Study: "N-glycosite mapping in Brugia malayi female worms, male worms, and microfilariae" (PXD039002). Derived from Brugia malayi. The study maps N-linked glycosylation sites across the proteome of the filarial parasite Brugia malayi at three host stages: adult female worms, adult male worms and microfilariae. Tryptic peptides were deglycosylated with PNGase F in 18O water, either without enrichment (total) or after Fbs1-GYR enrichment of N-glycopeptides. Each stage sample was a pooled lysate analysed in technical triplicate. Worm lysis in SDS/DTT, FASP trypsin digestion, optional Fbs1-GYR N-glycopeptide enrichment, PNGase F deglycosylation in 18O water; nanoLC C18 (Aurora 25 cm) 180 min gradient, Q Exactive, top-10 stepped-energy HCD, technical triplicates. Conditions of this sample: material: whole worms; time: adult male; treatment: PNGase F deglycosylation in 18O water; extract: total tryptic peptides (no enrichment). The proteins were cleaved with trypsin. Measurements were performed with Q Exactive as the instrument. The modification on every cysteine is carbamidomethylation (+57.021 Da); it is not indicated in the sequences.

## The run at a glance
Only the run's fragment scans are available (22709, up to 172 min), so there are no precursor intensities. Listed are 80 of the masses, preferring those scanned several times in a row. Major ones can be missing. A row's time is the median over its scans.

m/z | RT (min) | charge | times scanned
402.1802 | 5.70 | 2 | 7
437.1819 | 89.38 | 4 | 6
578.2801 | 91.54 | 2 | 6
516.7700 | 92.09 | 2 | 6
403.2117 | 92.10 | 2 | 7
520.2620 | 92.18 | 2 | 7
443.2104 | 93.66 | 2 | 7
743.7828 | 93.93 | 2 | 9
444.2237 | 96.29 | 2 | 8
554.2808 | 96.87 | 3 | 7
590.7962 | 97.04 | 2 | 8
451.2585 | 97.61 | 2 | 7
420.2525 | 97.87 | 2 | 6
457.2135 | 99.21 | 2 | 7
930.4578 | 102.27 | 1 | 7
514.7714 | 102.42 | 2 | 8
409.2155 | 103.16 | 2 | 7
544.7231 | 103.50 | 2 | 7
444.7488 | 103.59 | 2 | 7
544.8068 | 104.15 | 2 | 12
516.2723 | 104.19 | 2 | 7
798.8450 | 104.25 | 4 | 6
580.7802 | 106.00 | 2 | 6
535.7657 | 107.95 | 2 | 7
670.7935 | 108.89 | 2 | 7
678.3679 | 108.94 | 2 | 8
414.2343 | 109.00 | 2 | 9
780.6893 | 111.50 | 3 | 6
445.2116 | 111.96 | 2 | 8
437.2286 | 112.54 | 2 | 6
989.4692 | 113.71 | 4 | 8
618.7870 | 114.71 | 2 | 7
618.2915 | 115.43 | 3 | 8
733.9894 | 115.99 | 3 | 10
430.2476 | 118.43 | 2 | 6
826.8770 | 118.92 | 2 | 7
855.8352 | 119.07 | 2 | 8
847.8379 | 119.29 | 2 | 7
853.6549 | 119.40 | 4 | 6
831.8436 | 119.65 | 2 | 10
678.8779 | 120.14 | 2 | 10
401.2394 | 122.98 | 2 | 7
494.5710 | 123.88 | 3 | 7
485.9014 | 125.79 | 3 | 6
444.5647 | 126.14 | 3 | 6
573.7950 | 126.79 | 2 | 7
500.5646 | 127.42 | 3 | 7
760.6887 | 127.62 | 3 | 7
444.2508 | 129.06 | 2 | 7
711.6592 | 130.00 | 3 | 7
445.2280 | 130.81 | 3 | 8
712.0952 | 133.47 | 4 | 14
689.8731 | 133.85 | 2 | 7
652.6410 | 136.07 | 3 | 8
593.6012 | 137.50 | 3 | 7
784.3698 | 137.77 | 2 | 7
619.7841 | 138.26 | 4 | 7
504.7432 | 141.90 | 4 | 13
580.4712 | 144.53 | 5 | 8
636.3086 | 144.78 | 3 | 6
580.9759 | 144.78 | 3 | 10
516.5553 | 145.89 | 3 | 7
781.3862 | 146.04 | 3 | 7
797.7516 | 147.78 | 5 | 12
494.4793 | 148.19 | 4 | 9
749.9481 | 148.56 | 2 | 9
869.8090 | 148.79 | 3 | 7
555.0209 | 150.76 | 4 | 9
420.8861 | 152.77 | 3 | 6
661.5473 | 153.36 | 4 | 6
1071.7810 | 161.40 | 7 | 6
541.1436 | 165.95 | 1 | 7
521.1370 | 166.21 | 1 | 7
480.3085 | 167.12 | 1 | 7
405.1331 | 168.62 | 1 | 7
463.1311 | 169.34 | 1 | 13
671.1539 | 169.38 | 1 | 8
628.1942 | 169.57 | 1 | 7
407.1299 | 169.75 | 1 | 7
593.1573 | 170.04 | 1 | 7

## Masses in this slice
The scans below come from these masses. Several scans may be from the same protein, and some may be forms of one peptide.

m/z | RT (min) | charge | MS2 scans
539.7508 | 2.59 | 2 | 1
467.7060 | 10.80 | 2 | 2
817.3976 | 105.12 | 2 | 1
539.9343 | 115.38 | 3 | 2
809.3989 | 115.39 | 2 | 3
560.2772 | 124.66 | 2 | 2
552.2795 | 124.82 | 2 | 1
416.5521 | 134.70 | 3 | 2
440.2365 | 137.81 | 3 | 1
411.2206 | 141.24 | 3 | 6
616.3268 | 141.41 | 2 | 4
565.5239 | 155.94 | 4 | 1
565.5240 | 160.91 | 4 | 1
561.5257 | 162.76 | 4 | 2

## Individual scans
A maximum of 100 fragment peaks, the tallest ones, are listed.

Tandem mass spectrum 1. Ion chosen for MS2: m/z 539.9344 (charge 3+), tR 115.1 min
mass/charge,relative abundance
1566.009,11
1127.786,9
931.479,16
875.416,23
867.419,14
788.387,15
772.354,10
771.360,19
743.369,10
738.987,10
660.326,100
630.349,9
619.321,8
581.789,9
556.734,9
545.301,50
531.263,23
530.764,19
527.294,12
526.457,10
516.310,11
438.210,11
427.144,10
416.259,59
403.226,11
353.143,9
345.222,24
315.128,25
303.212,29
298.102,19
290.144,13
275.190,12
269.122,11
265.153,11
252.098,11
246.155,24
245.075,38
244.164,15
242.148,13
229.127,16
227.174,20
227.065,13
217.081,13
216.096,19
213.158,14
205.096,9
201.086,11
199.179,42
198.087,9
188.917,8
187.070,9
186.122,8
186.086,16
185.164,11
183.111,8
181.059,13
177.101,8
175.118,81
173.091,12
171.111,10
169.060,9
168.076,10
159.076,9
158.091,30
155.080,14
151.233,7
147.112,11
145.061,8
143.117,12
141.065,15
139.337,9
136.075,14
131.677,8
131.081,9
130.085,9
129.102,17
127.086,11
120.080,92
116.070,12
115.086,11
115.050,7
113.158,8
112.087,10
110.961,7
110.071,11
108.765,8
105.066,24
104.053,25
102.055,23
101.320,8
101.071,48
Fragment assignments: 175.118: y1 | 246.155: y2 | 345.222: y3 | 416.259: y4 | 545.301: y5 | 660.326: y6 | 788.387: y7 | 875.416: y8 | 438.210: y8^2 | 227.174: b2 | 743.369: b7 | 158.091: y1-17 | 229.127: y2-17 | 527.294: y5-18 | 771.360: y7-17 | 199.179: a2 | 242.148: internal AVA | 315.128: internal QGE | 101.071: Q immonium | 102.055: E immonium | 104.053: M immonium | 112.087: R-17 immonium
Candidate peptides:
* LLQGEMASQDEAVAR - 99%
Source protein: BMA-MYO-3 (Bma-myo-3, A0A1P6BIP7)

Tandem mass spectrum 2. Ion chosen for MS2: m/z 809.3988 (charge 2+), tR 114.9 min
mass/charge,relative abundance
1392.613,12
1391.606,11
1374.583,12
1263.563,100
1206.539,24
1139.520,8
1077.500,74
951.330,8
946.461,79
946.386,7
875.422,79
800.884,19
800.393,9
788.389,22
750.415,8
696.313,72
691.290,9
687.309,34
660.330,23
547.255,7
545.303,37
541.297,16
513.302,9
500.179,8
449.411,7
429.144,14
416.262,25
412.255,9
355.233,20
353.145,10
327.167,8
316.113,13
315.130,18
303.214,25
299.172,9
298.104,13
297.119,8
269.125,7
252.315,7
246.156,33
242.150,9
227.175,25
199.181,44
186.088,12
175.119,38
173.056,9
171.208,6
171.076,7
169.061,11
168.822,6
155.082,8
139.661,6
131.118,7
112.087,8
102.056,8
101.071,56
The same neutral mass as scan 1, in a different charge state and at about the same time. Shared peaks include that scan's b2, y1, y2, y4, y5, y6, y7 and y8.
Fragment assignments: 175.119: y1 | 246.156: y2 | 416.262: y4 | 545.303: y5 | 660.330: y6 | 788.389: y7 | 875.422: y8 | 946.461: y9 | 1077.500: y10 | 1206.539: y11 | 1263.563: y12 | 696.313: y13^2 | 227.175: b2 | 355.233: b3 | 412.255: b4 | 541.297: b5 | 1374.583: y13-17 | 687.309: y13-18^2 | 199.181: a2 | 513.302: a5 | 800.393: precursor-18^2 | 800.884: precursor-17^2 | 186.088: internal QG | 242.150: internal LQ | 297.119: internal QGE-18 | 298.104: internal DEA-18 | 299.172: internal LQG | 315.130: internal QGE | 316.113: internal DEA | 101.071: Q immonium | 102.056: E immonium | 112.087: R-17 immonium
Candidate peptides:
* LLQGEMASQDEAVAR - 99%
Source protein: BMA-MYO-3 (Bma-myo-3, A0A1P6BIP7)

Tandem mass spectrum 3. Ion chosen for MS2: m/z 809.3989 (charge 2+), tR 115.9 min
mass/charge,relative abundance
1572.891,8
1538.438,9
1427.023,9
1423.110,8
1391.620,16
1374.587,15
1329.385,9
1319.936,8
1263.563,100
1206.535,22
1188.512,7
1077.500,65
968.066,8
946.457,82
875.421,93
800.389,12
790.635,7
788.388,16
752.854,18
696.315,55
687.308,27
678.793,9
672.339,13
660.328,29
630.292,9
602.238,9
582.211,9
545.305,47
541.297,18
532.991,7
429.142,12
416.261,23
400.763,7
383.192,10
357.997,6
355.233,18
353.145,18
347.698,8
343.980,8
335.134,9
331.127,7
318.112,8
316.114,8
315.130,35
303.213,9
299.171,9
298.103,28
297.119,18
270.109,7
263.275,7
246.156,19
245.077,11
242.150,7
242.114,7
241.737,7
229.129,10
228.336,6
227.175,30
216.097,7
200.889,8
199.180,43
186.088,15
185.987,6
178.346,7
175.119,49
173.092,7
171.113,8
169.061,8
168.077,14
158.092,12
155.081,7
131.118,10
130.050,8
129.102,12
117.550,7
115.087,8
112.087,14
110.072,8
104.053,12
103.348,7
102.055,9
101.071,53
The same precursor as scan 2. The peaks in common include scan 2's y6, y7, y8, y9, y10, y11, y12 and y13^2.
Fragment assignments: 175.119: y1 | 246.156: y2 | 416.261: y4 | 545.305: y5 | 660.328: y6 | 788.388: y7 | 875.421: y8 | 946.457: y9 | 1077.500: y10 | 1206.535: y11 | 1263.563: y12 | 1391.620: y13 | 696.315: y13^2 | 752.854: y14^2 | 227.175: b2 | 355.233: b3 | 541.297: b5 | 672.339: b6 | 158.092: y1-17 | 229.129: y2-17 | 1374.587: y13-17 | 687.308: y13-18^2 | 199.180: a2 | 800.389: precursor-18^2 | 171.113: internal AV | 186.088: internal QG | 216.097: internal SQ | 242.150: internal LQ | 245.077: internal DE | 297.119: internal QGE-18 | 298.103: internal DEA-18 | 299.171: internal LQG | 315.130: internal QGE | 316.114: internal DEA | 318.112: internal GEM | 331.127: internal SQD | 101.071: Q immonium | 102.055: E immonium | 104.053: M immonium | 112.087: R-17 immonium
Candidate peptides:
* LLQGEMASQDEAVAR - 99%
Source protein: BMA-MYO-3 (Bma-myo-3, A0A1P6BIP7)

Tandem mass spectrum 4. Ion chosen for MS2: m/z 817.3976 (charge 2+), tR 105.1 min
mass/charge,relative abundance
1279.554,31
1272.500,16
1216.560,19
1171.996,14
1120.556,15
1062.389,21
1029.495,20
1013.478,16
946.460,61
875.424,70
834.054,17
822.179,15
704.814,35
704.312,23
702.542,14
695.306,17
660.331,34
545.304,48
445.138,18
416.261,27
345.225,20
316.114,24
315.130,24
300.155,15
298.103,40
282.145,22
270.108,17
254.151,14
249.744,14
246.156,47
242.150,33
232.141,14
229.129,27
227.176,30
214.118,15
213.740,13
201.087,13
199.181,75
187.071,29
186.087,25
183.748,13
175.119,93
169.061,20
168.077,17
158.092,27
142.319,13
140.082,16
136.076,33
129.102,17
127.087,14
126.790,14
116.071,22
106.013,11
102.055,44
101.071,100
Compared with scan 3, this peptide measures about 16.00 Da heavier. The peaks in common include scan 3's b2, y1, y2, y4, y5, y6, y8 and y9. Moved by the same mass, divided by the ion's charge: that scan's y12 to 1279.554, y13^2 to 704.312.
Fragment assignments: 175.119: y1 | 246.156: y2 | 345.225: y3 | 416.261: y4 | 545.304: y5 | 660.331: y6 | 875.424: y8 | 946.460: y9 | 1279.554: y12 | 704.312: y13^2 | 227.176: b2 | 158.092: y1-17 | 229.129: y2-17 | 1029.495: y10-64 | 695.306: y13-18^2 | 199.181: a2 | 169.061: internal GE-18 | 186.087: internal QG | 187.071: internal GE | 201.087: internal EA | 242.150: internal LQ | 282.145: internal EAV-18 | 298.103: internal DEA-18 | 300.155: internal EAV | 315.130: internal QGE | 316.114: internal DEA | 101.071: Q immonium | 102.055: E immonium | 704.814: y13^2+i
Candidate peptides:
* LLQGEM(+15.99)ASQDEAVAR - 99%
Source protein: BMA-MYO-3 (Bma-myo-3, A0A1P6BIP7)

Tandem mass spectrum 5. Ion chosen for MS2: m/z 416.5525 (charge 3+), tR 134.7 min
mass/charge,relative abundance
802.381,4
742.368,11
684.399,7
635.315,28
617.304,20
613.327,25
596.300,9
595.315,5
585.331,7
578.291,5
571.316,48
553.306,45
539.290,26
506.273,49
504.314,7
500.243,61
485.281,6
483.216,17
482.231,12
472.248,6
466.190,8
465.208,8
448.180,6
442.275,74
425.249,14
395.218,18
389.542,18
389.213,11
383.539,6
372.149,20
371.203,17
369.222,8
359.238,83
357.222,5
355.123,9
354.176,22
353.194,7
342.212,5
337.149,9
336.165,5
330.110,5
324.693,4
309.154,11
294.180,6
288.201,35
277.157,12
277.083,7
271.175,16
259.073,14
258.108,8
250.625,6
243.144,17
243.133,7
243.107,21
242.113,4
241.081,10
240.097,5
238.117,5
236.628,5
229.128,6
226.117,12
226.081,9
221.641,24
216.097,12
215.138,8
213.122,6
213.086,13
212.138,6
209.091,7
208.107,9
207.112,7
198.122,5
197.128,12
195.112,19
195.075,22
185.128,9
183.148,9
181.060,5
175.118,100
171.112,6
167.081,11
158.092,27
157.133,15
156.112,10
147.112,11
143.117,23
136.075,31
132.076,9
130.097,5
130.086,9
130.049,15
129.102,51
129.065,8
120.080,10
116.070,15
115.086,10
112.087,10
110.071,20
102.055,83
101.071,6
Fragment assignments: 175.118: y1 | 288.201: y2 | 359.238: y3 | 506.273: y4 | 635.315: y5 | 243.144: b2 | 371.203: b3 | 500.243: b4 | 250.625: b4^2 | 613.327: b5 | 742.368: b6 | 158.092: y1-17 | 271.175: y2-17 | 342.212: y3-17 | 442.275: y4-64 | 571.316: y5-64 | 617.304: y5-18 | 309.154: y5-18^2 | 684.399: y6-64 | 226.117: b2-17 | 353.194: b3-18 | 354.176: b3-17 | 482.231: b4-18 | 483.216: b4-17 | 242.113: b4-17^2 | 595.315: b5-18 | 596.300: b5-17 | 472.248: a4 | 585.331: a5 | 395.218: precursor-64^3 | 372.149: internal NQE | 101.071: Q immonium | 102.055: E immonium | 112.087: R-17 immonium
Candidate peptides:
* KNQELEM(+15.99)ALR - 99%
Source protein: BMA-MYO-3 (Bma-myo-3, A0A1P6BIP7)

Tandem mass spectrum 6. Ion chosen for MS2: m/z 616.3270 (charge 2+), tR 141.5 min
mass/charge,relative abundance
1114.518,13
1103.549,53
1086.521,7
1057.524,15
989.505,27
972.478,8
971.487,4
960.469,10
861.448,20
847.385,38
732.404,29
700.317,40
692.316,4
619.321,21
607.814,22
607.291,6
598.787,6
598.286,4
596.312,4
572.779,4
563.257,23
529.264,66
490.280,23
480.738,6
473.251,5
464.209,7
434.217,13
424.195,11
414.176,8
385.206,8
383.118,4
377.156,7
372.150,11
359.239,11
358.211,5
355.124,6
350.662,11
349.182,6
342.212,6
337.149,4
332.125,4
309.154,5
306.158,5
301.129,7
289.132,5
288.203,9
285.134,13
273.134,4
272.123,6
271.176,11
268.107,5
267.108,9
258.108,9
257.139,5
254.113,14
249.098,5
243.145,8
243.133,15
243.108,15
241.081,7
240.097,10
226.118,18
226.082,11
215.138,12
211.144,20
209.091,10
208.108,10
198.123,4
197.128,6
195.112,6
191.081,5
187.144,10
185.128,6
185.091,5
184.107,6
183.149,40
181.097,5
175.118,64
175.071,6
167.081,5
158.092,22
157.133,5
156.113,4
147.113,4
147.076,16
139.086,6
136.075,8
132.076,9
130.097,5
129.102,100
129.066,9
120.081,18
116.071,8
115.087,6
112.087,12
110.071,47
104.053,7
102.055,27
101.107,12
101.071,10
Relative to scan 5, this peptide measures about 16.00 Da lighter. The peaks in common include that scan's b2, y1, y2 and y3. Shifted by that mass: scan 5's y4 to 490.280, y5 to 619.321.
Fragment assignments: 175.118: y1 | 288.203: y2 | 359.239: y3 | 490.280: y4 | 619.321: y5 | 732.404: y6 | 861.448: y7 | 989.505: y8 | 1103.549: y9 | 243.145: b2 | 1057.524: b9 | 529.264: b9^2 | 158.092: y1-17 | 271.176: y2-17 | 342.212: y3-17 | 473.251: y4-17 | 971.487: y8-18 | 972.478: y8-17 | 1086.521: y9-17 | 226.118: b2-17 | 101.107: a1 | 607.814: precursor-17^2 | 332.125: internal EMA | 372.150: internal NQE | 101.071: Q immonium | 102.055: E immonium | 104.053: M immonium | 112.087: R-17 immonium
Candidate peptides:
* KNQELEMALR - 99%
Source protein: BMA-MYO-3 (Bma-myo-3, A0A1P6BIP7)
Probable co-eluting peptide: SSPLFHEQMR, charge 2, m/z 616.30; its peaks: 175.071: b2 | 272.123: b3 | 306.158: y2 | 385.206: b4 | 434.217: y3 | 563.257: y4 | 700.317: y5 | 847.385: y6 | 960.469: y7

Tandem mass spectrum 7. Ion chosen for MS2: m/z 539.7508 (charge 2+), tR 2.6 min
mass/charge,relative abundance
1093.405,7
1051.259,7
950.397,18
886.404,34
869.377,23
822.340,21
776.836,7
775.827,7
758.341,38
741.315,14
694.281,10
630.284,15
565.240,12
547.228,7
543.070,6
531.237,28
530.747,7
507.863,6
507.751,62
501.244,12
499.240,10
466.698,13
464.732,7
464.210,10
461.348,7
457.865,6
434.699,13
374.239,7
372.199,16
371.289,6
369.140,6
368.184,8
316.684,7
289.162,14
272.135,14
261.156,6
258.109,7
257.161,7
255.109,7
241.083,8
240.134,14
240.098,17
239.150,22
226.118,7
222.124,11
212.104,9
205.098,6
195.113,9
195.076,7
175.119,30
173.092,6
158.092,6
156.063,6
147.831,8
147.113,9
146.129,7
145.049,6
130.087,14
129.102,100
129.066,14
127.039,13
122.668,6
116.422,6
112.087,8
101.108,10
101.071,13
Fragment assignments: 175.119: y1 | 289.162: y2 | 565.240: y4 | 694.281: y5 | 822.340: y6 | 950.397: y7 | 257.161: b2 | 158.092: y1-17 | 272.135: y2-17 | 372.199: y3-64 | 501.244: y4-64 | 547.228: y4-18 | 630.284: y5-64 | 758.341: y6-64 | 886.404: y7-64 | 466.698: y7-18^2 | 239.150: b2-18 | 240.134: b2-17 | 101.108: a1 | 507.751: precursor-64^2 | 530.747: precursor-18^2 | 531.237: precursor-17^2 | 101.071: Q immonium | 112.087: R-17 immonium
Candidate peptides:
* KQQEEM(+15.99)NR - 99%
Source protein: BMA-MYO-3 (Bma-myo-3, A0A1P6BIP7)

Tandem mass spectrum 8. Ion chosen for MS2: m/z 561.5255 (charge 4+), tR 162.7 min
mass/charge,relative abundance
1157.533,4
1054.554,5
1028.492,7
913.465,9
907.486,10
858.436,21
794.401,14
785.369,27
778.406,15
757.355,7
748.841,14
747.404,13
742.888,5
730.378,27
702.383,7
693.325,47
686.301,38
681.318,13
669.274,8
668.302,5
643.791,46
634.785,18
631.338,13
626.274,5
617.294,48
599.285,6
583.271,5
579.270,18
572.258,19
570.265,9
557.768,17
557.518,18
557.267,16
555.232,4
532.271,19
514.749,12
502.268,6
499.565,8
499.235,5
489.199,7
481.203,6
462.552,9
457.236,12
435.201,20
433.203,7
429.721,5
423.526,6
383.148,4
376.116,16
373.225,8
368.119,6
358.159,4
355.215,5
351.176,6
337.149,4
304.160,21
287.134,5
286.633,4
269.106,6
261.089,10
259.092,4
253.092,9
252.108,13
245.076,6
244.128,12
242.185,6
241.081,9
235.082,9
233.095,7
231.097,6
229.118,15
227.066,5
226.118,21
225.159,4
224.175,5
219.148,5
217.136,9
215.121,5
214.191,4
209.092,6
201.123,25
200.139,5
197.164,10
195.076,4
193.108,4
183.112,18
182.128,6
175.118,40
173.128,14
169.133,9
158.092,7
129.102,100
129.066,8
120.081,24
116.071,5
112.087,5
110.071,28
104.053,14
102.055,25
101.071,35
Fragment assignments: 175.118: y1 | 304.160: y2 | 435.201: y3 | 572.258: y4 | 286.633: y4^2 | 686.301: y5 | 785.369: y6 | 913.465: y7 | 457.236: y7^2 | 1028.492: y8 | 514.749: y8^2 | 1157.533: y9 | 579.270: y9^2 | 643.791: y10^2 | 693.325: y11^2 | 462.552: y11^3 | 757.355: y12^2 | 242.185: b2 | 373.225: b3 | 502.268: b4 | 617.294: b5 | 730.378: b6 | 858.436: b7 | 429.721: b7^2 | 158.092: y1-17 | 287.134: y2-17 | 555.232: y4-17 | 669.274: y5-17 | 570.265: y9-18^2 | 634.785: y10-18^2 | 748.841: y12-17^2 | 224.175: b2-18 | 225.159: b2-17 | 355.215: b3-18 | 599.285: b5-18 | 214.191: a2 | 702.383: a6 | 557.267: precursor-17^4 | 227.066: internal ED-18 | 229.118: internal DL | 231.097: internal EE-28 | 233.095: internal ME-28 | 241.081: internal EE-18 | 244.128: internal DK | 245.076: internal ED | 252.108: internal NH | 259.092: internal EE | 261.089: internal ME | 269.106: internal HM | 351.176: internal VNH | 358.159: internal EDL | 376.116: internal MED | 383.148: internal NHM | 489.199: internal LMED | 101.071: Q immonium | 102.055: E immonium | 104.053: M immonium | 110.071: H immonium | 112.087: R-17 immonium | 557.518: precursor-17^4+i | 557.768: precursor-17^4+2i
Candidate peptides:
* KLMEDLQVEEDKVNHMER - 99%
Source protein: BMA-MYO-3 (Bma-myo-3, A0A1P6BIP7)
Probable co-eluting peptide: SIIDHDIIFVVEER, charge 3, m/z 562.30; its peaks: 201.123: b2 | 433.203: y3 | 532.271: y4 | 631.338: y5 | 681.318: b6 | 778.406: y6 | 794.401: b7 | 907.486: b8 | 1054.554: b9

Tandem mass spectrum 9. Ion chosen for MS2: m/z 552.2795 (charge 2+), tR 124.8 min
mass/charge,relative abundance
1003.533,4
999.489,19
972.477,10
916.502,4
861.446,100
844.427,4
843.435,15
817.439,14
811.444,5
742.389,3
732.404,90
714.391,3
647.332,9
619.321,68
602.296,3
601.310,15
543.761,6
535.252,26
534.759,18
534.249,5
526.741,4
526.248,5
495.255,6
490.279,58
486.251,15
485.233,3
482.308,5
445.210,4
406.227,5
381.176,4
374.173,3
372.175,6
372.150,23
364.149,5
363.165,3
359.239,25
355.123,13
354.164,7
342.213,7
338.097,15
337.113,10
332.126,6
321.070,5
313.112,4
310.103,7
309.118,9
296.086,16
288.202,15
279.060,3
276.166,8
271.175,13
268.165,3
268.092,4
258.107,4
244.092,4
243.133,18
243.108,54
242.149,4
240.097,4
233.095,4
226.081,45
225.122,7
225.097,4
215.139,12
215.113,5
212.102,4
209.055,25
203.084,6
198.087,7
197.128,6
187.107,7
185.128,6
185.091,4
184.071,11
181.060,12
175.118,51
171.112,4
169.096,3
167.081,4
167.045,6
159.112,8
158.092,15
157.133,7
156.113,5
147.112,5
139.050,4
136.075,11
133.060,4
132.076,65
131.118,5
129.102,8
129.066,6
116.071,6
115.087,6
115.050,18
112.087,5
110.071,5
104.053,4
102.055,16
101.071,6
Compared with scan 6, the neutral mass is about 128.10 Da lighter. Shared peaks include scan 6's y1, y2, y3, y4, y5, y6 and y7.
Fragment assignments: 175.118: y1 | 288.202: y2 | 359.239: y3 | 490.279: y4 | 619.321: y5 | 732.404: y6 | 861.446: y7 | 495.255: y8^2 | 243.108: b2 | 372.150: b3 | 485.233: b4 | 158.092: y1-17 | 271.175: y2-17 | 342.213: y3-17 | 601.310: y5-18 | 602.296: y5-17 | 714.391: y6-18 | 843.435: y7-18 | 844.427: y7-17 | 972.477: y8-17 | 486.251: y8-18^2 | 225.097: b2-18 | 226.081: b2-17 | 355.123: b3-17 | 215.113: a2 | 543.761: precursor-17^2 | 157.133: internal AL-28 | 185.128: internal AL | 203.084: internal MA | 215.139: internal EL-28 | 225.122: internal EL-18 | 240.097: internal QE-18 | 243.133: internal EL | 258.107: internal QE | 332.126: internal EMA | 354.164: internal ELE-18 | 372.175: internal ELE | 374.173: internal LEM | 445.210: internal LEMA | 101.071: Q immonium | 102.055: E immonium | 104.053: M immonium | 112.087: R-17 immonium
Candidate peptides:
* NQELEMALR - 99%
Source protein: BMA-MYO-3 (Bma-myo-3, A0A1P6BIP7)

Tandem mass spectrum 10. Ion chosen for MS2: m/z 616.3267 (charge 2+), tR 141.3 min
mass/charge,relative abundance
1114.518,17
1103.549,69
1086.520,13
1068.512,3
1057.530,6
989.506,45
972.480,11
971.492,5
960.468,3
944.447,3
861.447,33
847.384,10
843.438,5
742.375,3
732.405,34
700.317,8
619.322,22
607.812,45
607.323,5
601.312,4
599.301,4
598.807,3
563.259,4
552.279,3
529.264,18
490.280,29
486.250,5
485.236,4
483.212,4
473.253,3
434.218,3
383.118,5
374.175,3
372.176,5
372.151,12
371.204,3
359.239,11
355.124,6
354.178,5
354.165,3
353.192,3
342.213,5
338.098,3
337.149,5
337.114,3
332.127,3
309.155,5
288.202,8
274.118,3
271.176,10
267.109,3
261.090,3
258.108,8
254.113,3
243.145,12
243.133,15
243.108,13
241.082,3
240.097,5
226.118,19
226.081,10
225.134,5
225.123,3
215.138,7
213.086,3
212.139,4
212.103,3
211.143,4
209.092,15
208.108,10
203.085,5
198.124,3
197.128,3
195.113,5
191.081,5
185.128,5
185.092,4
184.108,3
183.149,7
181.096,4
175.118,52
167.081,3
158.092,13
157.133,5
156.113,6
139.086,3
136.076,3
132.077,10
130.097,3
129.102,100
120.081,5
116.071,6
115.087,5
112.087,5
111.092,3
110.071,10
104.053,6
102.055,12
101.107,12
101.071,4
Same precursor as scan 6 and at about the same time. Recurring here: scan 6's y2, y3, y4, y5, y6, y7, y8 and y9.
Fragment assignments: 175.118: y1 | 288.202: y2 | 359.239: y3 | 490.280: y4 | 619.322: y5 | 732.405: y6 | 861.447: y7 | 989.506: y8 | 1103.549: y9 | 552.279: y9^2 | 243.145: b2 | 371.204: b3 | 742.375: b6 | 944.447: b8 | 1057.530: b9 | 158.092: y1-17 | 271.176: y2-17 | 342.213: y3-17 | 473.253: y4-17 | 601.312: y5-18 | 843.438: y7-18 | 971.492: y8-18 | 972.480: y8-17 | 486.250: y8-18^2 | 1086.520: y9-17 | 225.134: b2-18 | 226.118: b2-17 | 353.192: b3-18 | 354.178: b3-17 | 101.107: a1 | 607.323: precursor-18^2 | 607.812: precursor-17^2 | 157.133: internal AL-28 | 185.128: internal AL | 203.085: internal MA | 215.138: internal EL-28 | 225.123: internal EL-18 | 240.097: internal QE-18 | 243.108: internal NQ | 243.133: internal EL | 258.108: internal QE | 261.090: internal EM | 332.127: internal EMA | 354.165: internal ELE-18 | 372.151: internal NQE | 372.176: internal ELE | 374.175: internal LEM | 485.236: internal NQEL | 101.071: Q immonium | 102.055: E immonium | 104.053: M immonium | 112.087: R-17 immonium
Candidate peptides:
* KNQELEMALR - 99%
Source protein: BMA-MYO-3 (Bma-myo-3, A0A1P6BIP7)

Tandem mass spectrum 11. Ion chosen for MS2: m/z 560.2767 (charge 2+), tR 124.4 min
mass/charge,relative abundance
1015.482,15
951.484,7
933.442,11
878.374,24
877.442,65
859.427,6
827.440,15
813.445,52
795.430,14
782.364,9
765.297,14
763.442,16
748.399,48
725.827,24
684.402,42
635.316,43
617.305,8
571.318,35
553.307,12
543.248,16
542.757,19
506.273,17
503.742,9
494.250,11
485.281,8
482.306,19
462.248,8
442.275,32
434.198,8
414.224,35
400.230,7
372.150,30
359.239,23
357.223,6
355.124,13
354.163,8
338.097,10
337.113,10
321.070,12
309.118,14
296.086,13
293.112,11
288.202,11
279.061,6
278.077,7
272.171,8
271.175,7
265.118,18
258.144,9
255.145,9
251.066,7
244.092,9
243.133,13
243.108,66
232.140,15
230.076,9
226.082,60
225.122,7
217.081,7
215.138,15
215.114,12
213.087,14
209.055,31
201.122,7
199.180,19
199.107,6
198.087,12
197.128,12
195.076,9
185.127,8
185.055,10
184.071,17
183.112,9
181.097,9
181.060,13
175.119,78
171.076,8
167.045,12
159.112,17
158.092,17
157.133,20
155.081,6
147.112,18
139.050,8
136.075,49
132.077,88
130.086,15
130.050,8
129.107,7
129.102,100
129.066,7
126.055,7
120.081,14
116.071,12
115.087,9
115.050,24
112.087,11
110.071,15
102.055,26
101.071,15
Against scan 9, the neutral mass is about 15.99 Da heavier. Shared peaks include scan 9's b2, b3, y1, y2 and y3. Moved by the same mass: scan 9's y4 to 506.273, y5 to 635.316, y6 to 748.399, y7 to 877.442.
Fragment assignments: 175.119: y1 | 288.202: y2 | 359.239: y3 | 506.273: y4 | 635.316: y5 | 748.399: y6 | 877.442: y7 | 243.108: b2 | 372.150: b3 | 158.092: y1-17 | 271.175: y2-17 | 442.275: y4-64 | 571.318: y5-64 | 617.305: y5-18 | 684.402: y6-64 | 813.445: y7-64 | 859.427: y7-18 | 494.250: y8-18^2 | 226.082: b2-17 | 355.124: b3-17 | 215.114: a2 | 101.071: Q immonium | 102.055: E immonium | 112.087: R-17 immonium
Candidate peptides:
* NQELEM(+15.99)ALR - 99%
Source protein: BMA-MYO-3 (Bma-myo-3, A0A1P6BIP7)

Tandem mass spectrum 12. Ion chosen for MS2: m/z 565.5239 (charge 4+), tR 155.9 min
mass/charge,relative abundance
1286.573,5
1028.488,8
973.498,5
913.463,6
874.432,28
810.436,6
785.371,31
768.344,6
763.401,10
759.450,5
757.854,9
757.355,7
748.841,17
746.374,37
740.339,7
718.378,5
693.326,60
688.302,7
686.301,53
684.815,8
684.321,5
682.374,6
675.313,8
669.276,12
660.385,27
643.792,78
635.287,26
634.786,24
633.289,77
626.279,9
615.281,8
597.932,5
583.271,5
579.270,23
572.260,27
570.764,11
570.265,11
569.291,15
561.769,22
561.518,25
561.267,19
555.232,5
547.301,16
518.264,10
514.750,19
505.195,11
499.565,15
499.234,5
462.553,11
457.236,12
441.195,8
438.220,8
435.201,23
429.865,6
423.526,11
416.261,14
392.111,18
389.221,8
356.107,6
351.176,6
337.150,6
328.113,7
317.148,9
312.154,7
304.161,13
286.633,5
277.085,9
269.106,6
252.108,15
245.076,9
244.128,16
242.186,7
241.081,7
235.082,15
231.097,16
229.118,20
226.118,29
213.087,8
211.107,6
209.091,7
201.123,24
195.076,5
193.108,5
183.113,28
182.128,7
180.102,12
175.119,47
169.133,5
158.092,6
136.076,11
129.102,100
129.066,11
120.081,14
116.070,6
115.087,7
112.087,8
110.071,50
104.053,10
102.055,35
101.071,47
Relative to scan 8, the neutral mass is about 15.99 Da heavier. Recurring here: scan 8's y7^2, y8, y8^2, y9^2, y10^2, y11^2, y11^3 and y12^2. Moved by the same mass: that scan's b3 to 389.221, b4 to 518.264, b5 to 633.289, b6 to 746.374, b7 to 874.432.
Fragment assignments: 175.119: y1 | 304.161: y2 | 435.201: y3 | 572.260: y4 | 286.633: y4^2 | 686.301: y5 | 785.371: y6 | 913.463: y7 | 457.236: y7^2 | 1028.488: y8 | 514.750: y8^2 | 579.270: y9^2 | 1286.573: y10 | 643.792: y10^2 | 693.326: y11^2 | 462.553: y11^3 | 757.355: y12^2 | 242.186: b2 | 389.221: b3 | 518.264: b4 | 633.289: b5 | 317.148: b5^2 | 746.374: b6 | 874.432: b7 | 973.498: b8 | 158.092: y1-17 | 555.232: y4-17 | 669.276: y5-17 | 768.344: y6-17 | 570.265: y9-18^2 | 634.786: y10-18^2 | 684.321: y11-18^2 | 684.815: y11-17^2 | 748.841: y12-17^2 | 569.291: b5-64 | 615.281: b5-18 | 682.374: b6-64 | 810.436: b7-64 | 718.378: a6 | 561.267: precursor-17^4 | 201.123: internal DL-28 | 229.118: internal DL | 244.128: internal DK | 245.076: internal ED | 252.108: internal NH | 269.106: internal HM | 277.085: internal M(+15.99)E | 351.176: internal VNH | 392.111: internal M(+15.99)ED | 505.195: internal LM(+15.99)ED | 101.071: Q immonium | 102.055: E immonium | 104.053: M immonium | 110.071: H immonium | 112.087: R-17 immonium | 561.518: precursor-17^4+i | 561.769: precursor-17^4+2i | 570.764: y9-18^2+i | 635.287: y10-18^2+i | 757.854: y12^2+i
Candidate peptides:
* KLM(+15.99)EDLQVEEDKVNHMER - 99%
Source protein: BMA-MYO-3 (Bma-myo-3, A0A1P6BIP7)

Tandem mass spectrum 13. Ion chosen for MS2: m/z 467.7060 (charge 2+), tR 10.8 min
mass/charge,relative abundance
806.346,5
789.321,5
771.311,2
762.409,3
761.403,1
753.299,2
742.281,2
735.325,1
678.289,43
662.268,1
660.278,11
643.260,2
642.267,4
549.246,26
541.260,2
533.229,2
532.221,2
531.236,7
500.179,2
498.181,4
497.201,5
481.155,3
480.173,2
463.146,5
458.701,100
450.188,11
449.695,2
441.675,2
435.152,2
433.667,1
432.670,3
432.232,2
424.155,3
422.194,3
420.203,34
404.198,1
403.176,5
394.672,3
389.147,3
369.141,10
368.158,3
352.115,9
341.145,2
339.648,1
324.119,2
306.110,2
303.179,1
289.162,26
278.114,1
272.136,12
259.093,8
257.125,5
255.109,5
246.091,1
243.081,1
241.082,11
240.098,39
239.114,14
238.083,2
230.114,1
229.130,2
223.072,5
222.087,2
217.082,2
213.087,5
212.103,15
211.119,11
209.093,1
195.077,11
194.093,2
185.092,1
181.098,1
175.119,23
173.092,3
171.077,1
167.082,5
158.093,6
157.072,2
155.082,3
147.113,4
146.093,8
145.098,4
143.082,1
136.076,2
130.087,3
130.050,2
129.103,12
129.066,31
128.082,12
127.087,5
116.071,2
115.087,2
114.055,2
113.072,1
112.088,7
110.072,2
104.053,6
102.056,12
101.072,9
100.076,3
Fragment assignments: 175.119: y1 | 289.162: y2 | 420.203: y3 | 549.246: y4 | 678.289: y5 | 339.648: y5^2 | 806.346: y6 | 257.125: b2 | 158.093: y1-17 | 272.136: y2-17 | 403.176: y3-17 | 531.236: y4-18 | 532.221: y4-17 | 660.278: y5-18 | 789.321: y6-17 | 394.672: y6-18^2 | 239.114: b2-18 | 240.098: b2-17 | 368.158: b3-18 | 369.141: b3-17 | 497.201: b4-18 | 498.181: b4-17 | 742.281: b6-18 | 101.072: a1 | 229.130: a2 | 458.701: precursor-18^2 | 241.082: internal EE-18 | 246.091: internal MN | 259.093: internal EE | 102.056: E immonium | 104.053: M immonium | 112.088: R-17 immonium
Candidate peptides:
* QQEEMNR - 99%
Source protein: BMA-MYO-3 (Bma-myo-3, A0A1P6BIP7)

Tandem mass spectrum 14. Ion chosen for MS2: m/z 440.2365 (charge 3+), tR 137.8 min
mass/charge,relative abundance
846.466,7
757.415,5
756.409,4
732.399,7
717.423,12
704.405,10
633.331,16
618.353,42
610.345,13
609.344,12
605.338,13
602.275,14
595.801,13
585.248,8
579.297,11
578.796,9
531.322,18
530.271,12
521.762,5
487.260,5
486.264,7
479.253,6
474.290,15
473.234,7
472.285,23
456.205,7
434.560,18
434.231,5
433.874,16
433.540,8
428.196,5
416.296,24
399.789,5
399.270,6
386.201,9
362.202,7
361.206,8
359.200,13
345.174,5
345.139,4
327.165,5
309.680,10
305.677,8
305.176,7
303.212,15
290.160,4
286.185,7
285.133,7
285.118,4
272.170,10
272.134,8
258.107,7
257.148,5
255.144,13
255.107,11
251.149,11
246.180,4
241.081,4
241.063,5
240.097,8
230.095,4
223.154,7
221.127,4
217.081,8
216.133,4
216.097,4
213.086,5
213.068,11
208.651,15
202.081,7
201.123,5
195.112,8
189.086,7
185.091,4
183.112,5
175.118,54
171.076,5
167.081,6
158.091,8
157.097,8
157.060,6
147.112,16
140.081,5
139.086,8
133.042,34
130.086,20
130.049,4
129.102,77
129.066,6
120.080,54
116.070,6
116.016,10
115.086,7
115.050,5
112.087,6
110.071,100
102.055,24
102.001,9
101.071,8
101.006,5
Fragment assignments: 175.118: y1 | 303.212: y2 | 416.296: y3 | 208.651: y3^2 | 531.322: y4 | 618.353: y5 | 309.680: y5^2 | 717.423: y6 | 846.466: y7 | 595.801: y10^2 | 216.133: b2 | 345.174: b3 | 473.234: b4 | 602.275: b5 | 158.091: y1-17 | 286.185: y2-17 | 399.270: y3-17 | 479.253: y8-17^2 | 327.165: b3-18 | 456.205: b4-17 | 585.248: b5-17 | 434.231: precursor-18^3 | 434.560: precursor-17^3 | 345.139: internal SEQ | 101.071: Q immonium | 102.055: E immonium | 112.087: R-17 immonium
Candidate peptides:
* KSEQEVSDLKR - 99%
Source protein: BMA-MYO-3 (Bma-myo-3, A0A1P6BIP7)
Probable co-eluting peptide: CPSNTFHLSPR, charge 3, m/z 439.21; its peaks: 272.170: y2 | 359.200: y3 | 472.285: y4 | 609.344: y5 | 756.409: y6

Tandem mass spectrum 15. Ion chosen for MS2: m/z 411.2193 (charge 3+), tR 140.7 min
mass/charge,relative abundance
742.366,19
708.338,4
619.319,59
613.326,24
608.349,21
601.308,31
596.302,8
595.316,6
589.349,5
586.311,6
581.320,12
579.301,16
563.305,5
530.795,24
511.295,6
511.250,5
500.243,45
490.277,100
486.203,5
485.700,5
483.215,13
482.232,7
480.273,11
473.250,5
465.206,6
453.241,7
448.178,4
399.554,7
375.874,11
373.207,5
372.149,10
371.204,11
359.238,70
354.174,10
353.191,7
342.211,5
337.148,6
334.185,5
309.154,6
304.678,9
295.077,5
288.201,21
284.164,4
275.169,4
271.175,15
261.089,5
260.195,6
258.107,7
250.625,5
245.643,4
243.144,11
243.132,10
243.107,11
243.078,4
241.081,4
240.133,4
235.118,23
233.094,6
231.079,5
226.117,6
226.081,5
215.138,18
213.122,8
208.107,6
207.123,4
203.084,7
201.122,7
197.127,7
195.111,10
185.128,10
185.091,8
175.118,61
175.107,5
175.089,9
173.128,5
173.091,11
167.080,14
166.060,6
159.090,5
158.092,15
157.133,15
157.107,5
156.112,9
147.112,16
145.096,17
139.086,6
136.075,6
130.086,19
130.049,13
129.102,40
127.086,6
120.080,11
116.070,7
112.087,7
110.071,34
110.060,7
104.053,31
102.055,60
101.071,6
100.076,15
Same neutral mass as scan 10, at another charge. The peaks in common include that scan's b2, b3, b6, y1, y2, y3, y4 and y5.
Fragment assignments: 175.118: y1 | 288.201: y2 | 359.238: y3 | 490.277: y4 | 245.643: y4^2 | 619.319: y5 | 243.144: b2 | 371.204: b3 | 500.243: b4 | 250.625: b4^2 | 613.326: b5 | 742.366: b6 | 157.107: y1-18 | 158.092: y1-17 | 271.175: y2-17 | 342.211: y3-17 | 473.250: y4-17 | 601.308: y5-18 | 226.117: b2-17 | 353.191: b3-18 | 354.174: b3-17 | 482.232: b4-18 | 483.215: b4-17 | 595.316: b5-18 | 596.302: b5-17 | 157.133: internal AL-28 | 175.089: internal MA-28 | 185.128: internal AL | 203.084: internal MA | 215.138: internal EL-28 | 233.094: internal EM-28 | 243.078: internal EM-18 | 243.107: internal NQ | 243.132: internal EL | 258.107: internal QE | 261.089: internal EM | 372.149: internal NQE | 101.071: Q immonium | 102.055: E immonium | 104.053: M immonium | 112.087: R-17 immonium
Candidate peptides:
* KNQELEMALR - 99%
Source protein: BMA-MYO-3 (Bma-myo-3, A0A1P6BIP7)

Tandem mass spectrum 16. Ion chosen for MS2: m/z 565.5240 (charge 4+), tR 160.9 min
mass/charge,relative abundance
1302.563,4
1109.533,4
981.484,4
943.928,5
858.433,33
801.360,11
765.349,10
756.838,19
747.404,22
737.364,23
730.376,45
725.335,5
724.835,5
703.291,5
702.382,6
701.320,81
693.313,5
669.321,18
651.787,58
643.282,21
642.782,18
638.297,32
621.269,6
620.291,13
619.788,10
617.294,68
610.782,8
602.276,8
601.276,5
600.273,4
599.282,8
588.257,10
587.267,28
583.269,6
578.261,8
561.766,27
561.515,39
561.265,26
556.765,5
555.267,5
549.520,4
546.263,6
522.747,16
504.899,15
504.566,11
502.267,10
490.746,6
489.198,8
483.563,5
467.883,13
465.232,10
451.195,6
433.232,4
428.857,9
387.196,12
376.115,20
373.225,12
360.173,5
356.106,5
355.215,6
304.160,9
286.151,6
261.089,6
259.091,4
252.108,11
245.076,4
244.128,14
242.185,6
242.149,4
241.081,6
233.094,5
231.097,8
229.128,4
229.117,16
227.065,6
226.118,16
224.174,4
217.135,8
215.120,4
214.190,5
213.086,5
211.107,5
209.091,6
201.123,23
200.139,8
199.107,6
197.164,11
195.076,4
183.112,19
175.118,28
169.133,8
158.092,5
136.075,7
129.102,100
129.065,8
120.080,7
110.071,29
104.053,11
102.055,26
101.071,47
The same precursor as scan 12, but 5 min later. A modification may sit on another residue here, which would move the fragments between the two sites. Shared peaks include scan 12's b2, y1 and y2.
Fragment assignments: 175.118: y1 | 304.160: y2 | 451.195: y3 | 588.257: y4 | 801.360: y6 | 465.232: y7^2 | 522.747: y8^2 | 587.267: y9^2 | 1302.563: y10 | 651.787: y10^2 | 701.320: y11^2 | 467.883: y11^3 | 765.349: y12^2 | 943.928: y15^2 | 242.185: b2 | 373.225: b3 | 502.267: b4 | 617.294: b5 | 730.376: b6 | 858.433: b7 | 158.092: y1-17 | 286.151: y2-18 | 387.196: y3-64 | 638.297: y5-64 | 737.364: y6-64 | 433.232: y7-64^2 | 490.746: y8-64^2 | 1109.533: y9-64 | 555.267: y9-64^2 | 578.261: y9-18^2 | 619.788: y10-64^2 | 642.782: y10-18^2 | 669.321: y11-64^2 | 756.838: y12-17^2 | 224.174: b2-18 | 355.215: b3-18 | 599.282: b5-18 | 214.190: a2 | 702.382: a6 | 549.520: precursor-64^4 | 561.265: precursor-17^4 | 201.123: internal DL-28 | 227.065: internal ED-18 | 229.117: internal DL | 231.097: internal EE-28 | 233.094: internal ME-28 | 241.081: internal EE-18 | 242.149: internal LQ | 244.128: internal DK | 245.076: internal ED | 252.108: internal NH | 259.091: internal EE | 261.089: internal ME | 376.115: internal MED | 489.198: internal LMED | 101.071: Q immonium | 102.055: E immonium | 104.053: M immonium | 110.071: H immonium | 561.515: precursor-17^4+i | 561.766: precursor-17^4+2i | 620.291: y10-64^2+i | 643.282: y10-18^2+i
Candidate peptides:
* KLMEDLQVEEDKVNHM(+15.99)ER - 99%
Source protein: BMA-MYO-3 (Bma-myo-3, A0A1P6BIP7)

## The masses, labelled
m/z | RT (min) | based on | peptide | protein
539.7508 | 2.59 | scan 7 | KQQEEM(+15.99)NR | Bma-myo-3
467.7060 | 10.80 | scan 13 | QQEEMNR | Bma-myo-3
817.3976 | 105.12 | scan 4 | LLQGEM(+15.99)ASQDEAVAR | Bma-myo-3
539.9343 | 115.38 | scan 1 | LLQGEMASQDEAVAR | Bma-myo-3
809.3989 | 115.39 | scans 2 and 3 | LLQGEMASQDEAVAR | Bma-myo-3
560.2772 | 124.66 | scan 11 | NQELEM(+15.99)ALR | Bma-myo-3
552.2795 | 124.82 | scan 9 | NQELEMALR | Bma-myo-3
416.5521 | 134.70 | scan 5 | KNQELEM(+15.99)ALR | Bma-myo-3
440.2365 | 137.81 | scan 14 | KSEQEVSDLKR | Bma-myo-3
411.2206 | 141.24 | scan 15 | KNQELEMALR | Bma-myo-3
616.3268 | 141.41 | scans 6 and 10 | KNQELEMALR | Bma-myo-3
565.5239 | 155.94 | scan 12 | KLM(+15.99)EDLQVEEDKVNHMER | Bma-myo-3
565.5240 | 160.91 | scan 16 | KLMEDLQVEEDKVNHM(+15.99)ER | Bma-myo-3
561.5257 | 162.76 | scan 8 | KLMEDLQVEEDKVNHMER | Bma-myo-3

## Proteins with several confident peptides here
- Scans 1, 2, 3, 4, 5, 6, 7, 8, 9, 10, 11, 12, 13, 14, 15 and 16: 7 peptides of BMA-MYO-3 (Bma-myo-3, A0A1P6BIP7). These scans cover residues 956-976, 991-1005 and 1011-1036 of its 1965 residues.